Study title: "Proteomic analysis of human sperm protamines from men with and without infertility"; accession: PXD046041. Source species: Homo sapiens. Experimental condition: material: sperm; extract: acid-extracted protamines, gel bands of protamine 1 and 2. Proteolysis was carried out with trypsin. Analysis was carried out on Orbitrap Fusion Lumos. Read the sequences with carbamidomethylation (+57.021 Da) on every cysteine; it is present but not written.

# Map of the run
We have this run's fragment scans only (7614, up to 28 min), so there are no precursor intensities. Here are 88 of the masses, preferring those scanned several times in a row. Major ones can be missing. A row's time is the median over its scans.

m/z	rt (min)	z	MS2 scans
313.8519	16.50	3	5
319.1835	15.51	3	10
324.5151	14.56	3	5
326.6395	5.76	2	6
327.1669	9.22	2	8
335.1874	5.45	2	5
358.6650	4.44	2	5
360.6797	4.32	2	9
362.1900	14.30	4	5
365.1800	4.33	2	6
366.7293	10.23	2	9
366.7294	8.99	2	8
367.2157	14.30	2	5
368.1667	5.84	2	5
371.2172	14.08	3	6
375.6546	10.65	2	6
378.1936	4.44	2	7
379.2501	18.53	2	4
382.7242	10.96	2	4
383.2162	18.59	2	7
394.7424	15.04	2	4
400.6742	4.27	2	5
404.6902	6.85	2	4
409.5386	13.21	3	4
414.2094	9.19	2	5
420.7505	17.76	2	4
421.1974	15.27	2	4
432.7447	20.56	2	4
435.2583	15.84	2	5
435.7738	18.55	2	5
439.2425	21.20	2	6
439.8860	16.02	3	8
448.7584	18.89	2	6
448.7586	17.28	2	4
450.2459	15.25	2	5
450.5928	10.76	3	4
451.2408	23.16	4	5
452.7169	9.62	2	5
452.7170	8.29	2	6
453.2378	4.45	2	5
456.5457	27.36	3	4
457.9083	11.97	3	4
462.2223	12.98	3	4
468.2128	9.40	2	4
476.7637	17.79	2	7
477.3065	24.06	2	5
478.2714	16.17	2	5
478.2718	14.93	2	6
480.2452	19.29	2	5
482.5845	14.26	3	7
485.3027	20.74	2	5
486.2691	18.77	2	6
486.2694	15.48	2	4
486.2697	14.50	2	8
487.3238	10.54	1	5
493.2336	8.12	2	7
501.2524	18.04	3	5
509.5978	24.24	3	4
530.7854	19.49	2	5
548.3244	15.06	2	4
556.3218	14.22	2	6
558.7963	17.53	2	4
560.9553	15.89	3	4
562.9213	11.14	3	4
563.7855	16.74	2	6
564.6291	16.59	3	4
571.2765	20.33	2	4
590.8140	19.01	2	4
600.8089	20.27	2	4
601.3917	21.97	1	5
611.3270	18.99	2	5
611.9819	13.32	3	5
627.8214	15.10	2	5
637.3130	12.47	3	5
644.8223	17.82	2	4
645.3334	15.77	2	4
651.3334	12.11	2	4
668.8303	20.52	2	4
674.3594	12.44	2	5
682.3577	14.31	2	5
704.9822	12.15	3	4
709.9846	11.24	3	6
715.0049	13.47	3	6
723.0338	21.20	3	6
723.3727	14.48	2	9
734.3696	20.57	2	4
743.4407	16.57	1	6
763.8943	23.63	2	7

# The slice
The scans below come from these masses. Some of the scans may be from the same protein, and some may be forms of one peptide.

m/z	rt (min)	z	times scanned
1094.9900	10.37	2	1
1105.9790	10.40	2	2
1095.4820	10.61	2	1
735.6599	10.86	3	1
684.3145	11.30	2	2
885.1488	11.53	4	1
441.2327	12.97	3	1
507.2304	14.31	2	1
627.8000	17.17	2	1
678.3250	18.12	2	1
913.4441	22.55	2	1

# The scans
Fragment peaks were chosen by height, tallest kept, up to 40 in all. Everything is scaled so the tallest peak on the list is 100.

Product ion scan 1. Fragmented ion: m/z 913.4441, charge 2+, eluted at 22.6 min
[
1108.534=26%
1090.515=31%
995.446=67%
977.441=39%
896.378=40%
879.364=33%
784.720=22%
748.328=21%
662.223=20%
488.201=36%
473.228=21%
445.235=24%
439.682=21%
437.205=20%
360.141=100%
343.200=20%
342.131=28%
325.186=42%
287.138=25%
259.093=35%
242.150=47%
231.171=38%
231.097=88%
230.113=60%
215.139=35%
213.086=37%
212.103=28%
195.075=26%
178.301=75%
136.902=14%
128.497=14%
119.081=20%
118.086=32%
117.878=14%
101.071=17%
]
Peak identities: 101.071 (immonium Q) | 118.086 (y1+) | 212.103 (b2-H2O+) | 213.086 (b2-NH3+) | 230.113 (b2+) | 231.171 (y2+) | 287.138 (b3+) | 325.186 (internal LQT-H2O) | 342.131 (internal TEE-H2O) | 343.200 (internal LQT) | 360.141 (internal TEE) | 437.205 (internal SSYV) | 473.228 (internal TEEL) | 488.201 (internal QTEE) | 879.364 (b9-NH3+) | 896.378 (b9+) | 977.441 (b10-H2O+) | 995.446 (b10+) | 1090.515 (b11-H2O+) | 1108.534 (b11+)
Possible sequences:
1. TQGGSQSSYVLQTEELV, 0.90
Source protein: Semenogelin-2 (SEMG2, Q02383)

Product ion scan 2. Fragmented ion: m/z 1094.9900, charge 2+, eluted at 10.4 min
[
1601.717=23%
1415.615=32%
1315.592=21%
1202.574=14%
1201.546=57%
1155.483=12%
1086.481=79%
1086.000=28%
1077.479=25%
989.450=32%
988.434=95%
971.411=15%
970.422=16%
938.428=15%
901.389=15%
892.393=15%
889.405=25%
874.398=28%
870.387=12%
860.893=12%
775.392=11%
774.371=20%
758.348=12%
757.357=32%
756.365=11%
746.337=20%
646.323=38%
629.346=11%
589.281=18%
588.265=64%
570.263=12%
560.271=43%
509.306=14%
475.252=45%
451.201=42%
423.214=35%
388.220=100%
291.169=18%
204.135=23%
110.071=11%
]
Peak identities: 110.071 (immonium H) | 204.135 (y2+) | 291.169 (y3+) | 388.220 (y4+) | 423.214 (a5+) | 451.201 (b5+) | 475.252 (y5+) | 560.271 (a6+) | 570.263 (b6-H2O+) | 588.265 (b6+) | 646.323 (y7+) | 746.337 (b8+) | 756.365 (y8-H2O+) | 757.357 (y8-NH3+) | 774.371 (y8+) | 860.893 (y17-H2O++) | 874.398 (b9+) | 889.405 (y9+) | 892.393 (b18-H2O++) | 901.389 (b18++) | 938.428 (y18++) | 970.422 (b10-H2O+) | 971.411 (b10-NH3+) | 988.434 (b10+) | 1086.000 (p-H2O++) | 1086.481 (p-NH3++) | 1155.483 (b12-NH3+) | 1201.546 (y12+) | 1315.592 (y13+) | 1415.615 (b14+) | 1601.717 (y16+)
Possible sequences:
1. GGQAHHGTQNPSQDQGNSPSGK, 0.99
Source protein: Semenogelin-2 (SEMG2, Q02383)

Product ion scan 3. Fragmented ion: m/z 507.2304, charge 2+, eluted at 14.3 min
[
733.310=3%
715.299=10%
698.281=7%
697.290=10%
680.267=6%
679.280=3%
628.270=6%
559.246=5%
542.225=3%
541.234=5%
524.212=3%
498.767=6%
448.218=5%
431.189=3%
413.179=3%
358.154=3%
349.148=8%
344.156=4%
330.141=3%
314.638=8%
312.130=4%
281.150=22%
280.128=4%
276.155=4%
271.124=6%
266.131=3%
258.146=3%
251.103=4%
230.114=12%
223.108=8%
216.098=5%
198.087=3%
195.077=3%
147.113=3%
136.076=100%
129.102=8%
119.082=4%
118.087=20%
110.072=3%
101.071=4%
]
Peak identities: 101.071 (immonium Q) | 118.087 (y1+) | 136.076 (immonium Y) | 198.087 (internal SQ-H2O) | 216.098 (internal SQ) | 223.108 (internal SY-CO) | 230.114 (b2+) | 251.103 (internal SY) | 281.150 (y2+) | 330.141 (internal QGGS) | 344.156 (b4+) | 413.179 (b5-H2O+) | 431.189 (b5+) | 541.234 (b6-H2O+) | 542.225 (b6-NH3+) | 559.246 (b6+) | 628.270 (b7-H2O+) | 715.299 (b8-H2O+) | 733.310 (b8+)
Possible sequences:
1. TQGGSQSSYV, 0.99
Source protein: Semenogelin-2 (SEMG2, Q02383)

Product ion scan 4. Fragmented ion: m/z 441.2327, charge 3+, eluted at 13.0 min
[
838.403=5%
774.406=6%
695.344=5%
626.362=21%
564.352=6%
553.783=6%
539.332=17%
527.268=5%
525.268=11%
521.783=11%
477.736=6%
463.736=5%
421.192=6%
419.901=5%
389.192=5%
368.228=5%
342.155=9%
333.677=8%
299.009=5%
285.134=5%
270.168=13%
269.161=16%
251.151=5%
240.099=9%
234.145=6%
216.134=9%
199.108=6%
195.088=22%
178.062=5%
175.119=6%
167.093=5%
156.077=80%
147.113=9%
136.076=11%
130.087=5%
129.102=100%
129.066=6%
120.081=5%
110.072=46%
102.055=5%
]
Peak identities: 110.072 (immonium H) | 120.081 (immonium F) | 156.077 (y1+) | 199.108 (b2-NH3+) | 216.134 (b2+) | 251.151 (y2-H2O+) | 269.161 (y2+) | 342.155 (internal GHF) | 368.228 (y3+) | 419.901 (p-CH4SO+++) | 421.192 (b7++) | 477.736 (b8++) | 521.783 (y9-CH4SO++) | 525.268 (y8++) | 527.268 (b9++) | 553.783 (y9++) | 564.352 (y5-CH4SO+)
Possible sequences:
1. SKGHFHM(+15.99)IVIH, 0.80
2. SKGH(+15.99)FHMIVIH, 0.10
3. SKGHFH(+15.99)MIVIH, 0.10
Source protein: Semenogelin-2 (SEMG2, Q02383)

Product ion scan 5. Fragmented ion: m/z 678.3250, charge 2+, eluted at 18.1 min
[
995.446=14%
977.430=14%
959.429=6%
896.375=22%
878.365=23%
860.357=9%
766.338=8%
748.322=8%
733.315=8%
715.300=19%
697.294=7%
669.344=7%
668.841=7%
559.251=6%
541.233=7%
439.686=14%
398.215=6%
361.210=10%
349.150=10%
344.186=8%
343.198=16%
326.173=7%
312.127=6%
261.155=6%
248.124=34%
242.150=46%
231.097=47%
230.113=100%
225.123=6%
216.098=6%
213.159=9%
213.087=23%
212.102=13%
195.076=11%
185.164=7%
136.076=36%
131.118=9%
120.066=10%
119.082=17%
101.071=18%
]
Against scan 3, the neutral mass is about 342.19 Da heavier. Recurring here: scan 3's b2+, b6+ and b8+.
Peak identities: 101.071 (immonium Q) | 120.066 (y1+) | 136.076 (immonium Y) | 185.164 (internal VL-CO) | 212.102 (b2-H2O+) | 213.087 (b2-NH3+) | 213.159 (internal VL) | 216.098 (internal SQ) | 230.113 (b2+) | 231.097 (y2-NH3+) | 242.150 (internal LQ) | 248.124 (y2+) | 343.198 (y3-H2O+) | 344.186 (y3-NH3+) | 361.210 (y3+) | 541.233 (b6-H2O+) | 559.251 (b6+) | 715.300 (b8-H2O+) | 733.315 (b8+) | 878.365 (b9-H2O+) | 896.375 (b9+) | 977.430 (b10-H2O+) | 995.446 (b10+)
Possible sequences:
1. TQGGSQSSYVLQT, 0.99
Source protein: Semenogelin-2 (SEMG2, Q02383)

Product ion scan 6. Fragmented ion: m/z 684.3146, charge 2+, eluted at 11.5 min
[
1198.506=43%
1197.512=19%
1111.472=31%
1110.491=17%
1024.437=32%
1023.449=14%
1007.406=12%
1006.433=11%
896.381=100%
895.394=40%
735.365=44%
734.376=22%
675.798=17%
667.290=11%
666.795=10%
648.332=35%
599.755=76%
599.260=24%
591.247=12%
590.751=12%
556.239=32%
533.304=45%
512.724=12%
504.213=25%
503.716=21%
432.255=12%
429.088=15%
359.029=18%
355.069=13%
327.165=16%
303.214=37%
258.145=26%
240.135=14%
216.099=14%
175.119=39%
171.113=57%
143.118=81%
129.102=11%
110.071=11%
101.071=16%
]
Peak identities: 101.071 (immonium Q) | 143.118 (a2+) | 171.113 (b2+) | 175.119 (y1+) | 216.099 (internal SQ) | 240.135 (b3-H2O+) | 258.145 (b3+) | 303.214 (y2+) | 327.165 (b4-H2O+) | 432.255 (y3+) | 503.716 (y8-NH3++) | 504.213 (y8-NH3++ isotope) | 533.304 (y4+) | 590.751 (y10-NH3++) | 591.247 (y10-NH3++ isotope) | 599.260 (y10++) | 648.332 (y5+) | 675.798 (p-NH3++) | 735.365 (y6+) | 895.394 (y7+) | 1006.433 (y8-NH3+) | 1023.449 (y8+) | 1110.491 (y9+) | 1197.512 (y10+)
Possible sequences:
1. GLSSQCSN(+0.98)TEKR, 0.99
Source protein: Semenogelin-2 (SEMG2, Q02383)

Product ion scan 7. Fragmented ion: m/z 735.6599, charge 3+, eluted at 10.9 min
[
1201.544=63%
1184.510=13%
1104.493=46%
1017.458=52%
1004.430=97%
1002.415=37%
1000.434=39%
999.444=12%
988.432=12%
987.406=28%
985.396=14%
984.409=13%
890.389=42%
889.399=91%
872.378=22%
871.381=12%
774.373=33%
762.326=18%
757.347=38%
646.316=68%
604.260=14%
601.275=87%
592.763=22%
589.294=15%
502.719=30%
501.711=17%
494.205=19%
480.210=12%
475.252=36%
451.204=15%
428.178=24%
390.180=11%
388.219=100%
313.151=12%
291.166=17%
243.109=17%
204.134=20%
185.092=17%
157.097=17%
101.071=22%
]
Relative to scan 2, the neutral mass is about 15.99 Da heavier. Recurring here: scan 2's y2+, y3+, y4+, y5+, y7+, y8+, y9+ and y12+. Shifted by that mass: scan 2's b6+ to 604.260, b8+ to 762.326, b9+ to 890.389, b10+ to 1004.430.
Peak identities: 101.071 (immonium Q) | 157.097 (internal PS-CO) | 185.092 (internal PS) | 204.134 (y2+) | 243.109 (b3+) | 291.166 (y3+) | 313.151 (internal PSQ) | 388.219 (y4+) | 428.178 (internal PSQD) | 451.204 (b5+) | 475.252 (y5+) | 494.205 (b10-NH3++) | 502.719 (b10++) | 589.294 (y6+) | 592.763 (y12-NH3++) | 601.275 (y12++) | 604.260 (b6+) | 646.316 (y7+) | 757.347 (y8-NH3+) | 762.326 (b8+) | 774.373 (y8+) | 872.378 (b9-H2O+) | 889.399 (y9+) | 890.389 (b9+) | 987.406 (b10-NH3+) | 999.444 (y10-H2O+) | 1000.434 (y10-NH3+) | 1004.430 (b10+) | 1017.458 (y10+) | 1104.493 (y11+) | 1184.510 (y12-NH3+) | 1201.544 (y12+)
Possible sequences:
1. GGQAHH(+15.99)GTQNPSQDQGNSPSGK, 0.80
2. GGQAH(+15.99)HGTQNPSQDQGNSPSGK, 0.10
Source protein: Semenogelin-2 (SEMG2, Q02383)

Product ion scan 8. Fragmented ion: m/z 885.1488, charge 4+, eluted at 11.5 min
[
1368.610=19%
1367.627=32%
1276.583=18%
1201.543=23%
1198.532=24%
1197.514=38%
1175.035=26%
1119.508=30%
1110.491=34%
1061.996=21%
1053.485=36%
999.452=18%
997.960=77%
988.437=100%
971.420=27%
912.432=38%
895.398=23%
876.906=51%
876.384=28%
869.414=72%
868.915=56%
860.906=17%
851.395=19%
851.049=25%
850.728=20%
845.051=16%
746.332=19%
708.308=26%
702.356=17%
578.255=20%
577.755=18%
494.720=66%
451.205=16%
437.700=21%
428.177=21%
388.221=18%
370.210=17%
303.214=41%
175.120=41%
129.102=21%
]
Against scan 6, this peptide measures about 2169.95 Da heavier. Recurring here: that scan's y1+, y2+, y7+, y9+ and y10+.
Peak identities: 175.120 (y1+) | 303.214 (y2+) | 370.210 (internal PSGK) | 428.177 (internal PSQD) | 437.700 (b9++) | 451.205 (b5+) | 494.720 (b10++) | 577.755 (b12-H2O++) | 578.255 (b12-NH3++) | 708.308 (b14++) | 746.332 (b8+) | 850.728 (y24+++) | 868.915 (y16++) | 869.414 (y16++ isotope) | 895.398 (y7+) | 912.432 (y17++) | 971.420 (b10-NH3+) | 988.437 (b10+) | 997.960 (y19++) | 1053.485 (y20-NH3++) | 1061.996 (y20++) | 1110.491 (y9+) | 1119.508 (y21++) | 1175.035 (y22-NH3++) | 1197.514 (y10+) | 1367.627 (y12+)
Possible sequences:
1. GGQAHHGTQNPSQDQGNSPSGKGLSSQCSN(+0.98)TEKR, 0.80
Source protein: Semenogelin-2 (SEMG2, Q02383), if the peptide is right

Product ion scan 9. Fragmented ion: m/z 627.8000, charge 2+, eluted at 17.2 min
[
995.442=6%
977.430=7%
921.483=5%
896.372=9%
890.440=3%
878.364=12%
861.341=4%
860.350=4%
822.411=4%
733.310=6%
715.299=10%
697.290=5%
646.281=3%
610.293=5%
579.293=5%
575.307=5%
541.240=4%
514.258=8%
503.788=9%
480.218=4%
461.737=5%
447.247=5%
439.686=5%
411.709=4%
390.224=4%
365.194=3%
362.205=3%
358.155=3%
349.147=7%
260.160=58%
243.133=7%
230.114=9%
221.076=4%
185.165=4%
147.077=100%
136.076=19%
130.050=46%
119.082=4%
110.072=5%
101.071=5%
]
Compared with scan 5, this peptide measures about 101.05 Da lighter. Recurring here: that scan's b2+, b8+, b9+ and b10+. Shifted by that mass: scan 5's y2+ to 147.077 (y1+ here), y3+ to 260.160 (y2+ here).
Peak identities: 101.071 (immonium Q) | 130.050 (y1-NH3+) | 136.076 (immonium Y) | 147.077 (y1+) | 230.114 (b2+) | 243.133 (y2-NH3+) | 260.160 (y2+) | 541.240 (b6-H2O+) | 646.281 (b7+) | 715.299 (b8-H2O+) | 733.310 (b8+) | 878.364 (b9-H2O+) | 896.372 (b9+) | 977.430 (b10-H2O+) | 995.442 (b10+)
Possible sequences:
1. TQGGSQSSYVLQ, 0.99
Source protein: Semenogelin-2 (SEMG2, Q02383)

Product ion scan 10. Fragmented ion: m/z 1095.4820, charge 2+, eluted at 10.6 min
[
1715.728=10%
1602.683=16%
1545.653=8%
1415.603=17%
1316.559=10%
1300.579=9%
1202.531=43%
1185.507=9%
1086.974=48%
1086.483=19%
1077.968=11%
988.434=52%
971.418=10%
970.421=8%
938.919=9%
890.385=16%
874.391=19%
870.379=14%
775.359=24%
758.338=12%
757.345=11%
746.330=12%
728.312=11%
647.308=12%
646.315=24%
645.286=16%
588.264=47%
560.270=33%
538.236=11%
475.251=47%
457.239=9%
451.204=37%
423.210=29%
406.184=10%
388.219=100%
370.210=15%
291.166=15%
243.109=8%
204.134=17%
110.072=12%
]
Relative to scan 2, the neutral mass is about 0.98 Da heavier. Recurring here: scan 2's b8+, b9+, b10+, b14+, y2+, y3+, y4+ and y5+. Moved by the same mass: that scan's y8+ to 775.359, y9+ to 890.385, y12+ to 1202.531, y13+ to 1316.559, y16+ to 1602.683.
Peak identities: 110.072 (immonium H) | 204.134 (y2+) | 243.109 (b3+) | 291.166 (y3+) | 370.210 (y4-H2O+) | 388.219 (y4+) | 423.210 (a5+) | 451.204 (b5+) | 457.239 (y5-H2O+) | 475.251 (y5+) | 560.270 (a6+) | 588.264 (b6+) | 645.286 (b7+) | 746.330 (b8+) | 757.345 (y8-H2O+) | 758.338 (y8-NH3+) | 775.359 (y8+) | 870.379 (y17++) | 874.391 (b9+) | 890.385 (y9+) | 938.919 (y18++) | 970.421 (b10-H2O+) | 988.434 (b10+) | 1086.483 (p-H2O++) | 1086.974 (p-NH3++) | 1185.507 (y12-NH3+) | 1202.531 (y12+) | 1300.579 (b13+) | 1316.559 (y13+) | 1415.603 (b14+) | 1602.683 (y16+)
Possible sequences:
1. GGQAHHGTQNPSQDQGN(+0.98)SPSGK, 0.90
2. GGQAHHGTQNPSQDQ(+0.98)GNSPSGK, 0.05
Source protein: Semenogelin-2 (SEMG2, Q02383)

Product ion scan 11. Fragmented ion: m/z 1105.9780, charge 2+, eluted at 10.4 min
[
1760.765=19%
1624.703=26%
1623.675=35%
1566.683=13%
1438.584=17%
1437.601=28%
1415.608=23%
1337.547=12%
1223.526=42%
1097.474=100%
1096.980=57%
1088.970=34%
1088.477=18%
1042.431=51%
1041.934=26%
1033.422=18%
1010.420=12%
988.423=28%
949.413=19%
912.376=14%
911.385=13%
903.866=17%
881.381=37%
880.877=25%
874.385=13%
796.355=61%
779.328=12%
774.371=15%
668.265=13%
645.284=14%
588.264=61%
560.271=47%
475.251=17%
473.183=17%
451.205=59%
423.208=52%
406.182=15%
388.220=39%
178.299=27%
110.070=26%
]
Peak identities: 110.070 (immonium H) | 388.220 (y4+) | 423.208 (a5+) | 451.205 (b5+) | 475.251 (y5+) | 560.271 (a6+) | 588.264 (b6+) | 645.284 (b7+) | 774.371 (y8+) | 874.385 (b9+) | 880.877 (y17++) | 881.381 (y17++ isotope) | 903.866 (b18-NH3++) | 911.385 (y9+) | 912.376 (b18++) | 949.413 (y18++) | 988.423 (b10+) | 1096.980 (p-H2O++) | 1097.474 (p-NH3++) | 1223.526 (y12+) | 1337.547 (y13+) | 1437.601 (b14+) | 1566.683 (y15+) | 1623.675 (y16+) | 1760.765 (y17+)
Possible sequences:
1. GGQAHHGTQNPSQDQGNSPSGK and a sodium ion in place of a proton (+21.982 Da), position not fixed by the fragments, 0.40
Source protein: Semenogelin-2 (SEMG2, Q02383), if the peptide is right

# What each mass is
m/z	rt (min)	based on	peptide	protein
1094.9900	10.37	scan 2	GGQAHHGTQNPSQDQGNSPSGK	SEMG2
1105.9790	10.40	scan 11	GGQAHHGTQNPSQDQGNSPSGK + a sodium ion in place of a proton (+21.982 Da) (site open) (only a guess)	SEMG2, if the peptide is right
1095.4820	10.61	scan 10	GGQAHHGTQNPSQDQGN(+0.98)SPSGK (site uncertain)	SEMG2
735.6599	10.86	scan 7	GGQAHH(+15.99)GTQNPSQDQGNSPSGK (site uncertain)	SEMG2
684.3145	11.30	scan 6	GLSSQCSN(+0.98)TEKR	SEMG2
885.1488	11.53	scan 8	GGQAHHGTQNPSQDQGNSPSGKGLSSQCSN(+0.98)TEKR (uncertain)	SEMG2, if the peptide is right
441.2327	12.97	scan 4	SKGHFHM(+15.99)IVIH (site uncertain)	SEMG2
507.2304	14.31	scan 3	TQGGSQSSYV	SEMG2
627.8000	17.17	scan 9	TQGGSQSSYVLQ	SEMG2
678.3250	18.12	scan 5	TQGGSQSSYVLQT	SEMG2
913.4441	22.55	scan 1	TQGGSQSSYVLQTEELV	SEMG2

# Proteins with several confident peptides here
- Scans 1, 2, 3, 4, 5, 6, 7, 9 and 10: 7 peptides of Semenogelin-2 (SEMG2, Q02383). These scans cover residues 119-129, 132-165 and 186-202 of its 582 residues. Scans 8 and 11 may belong here too.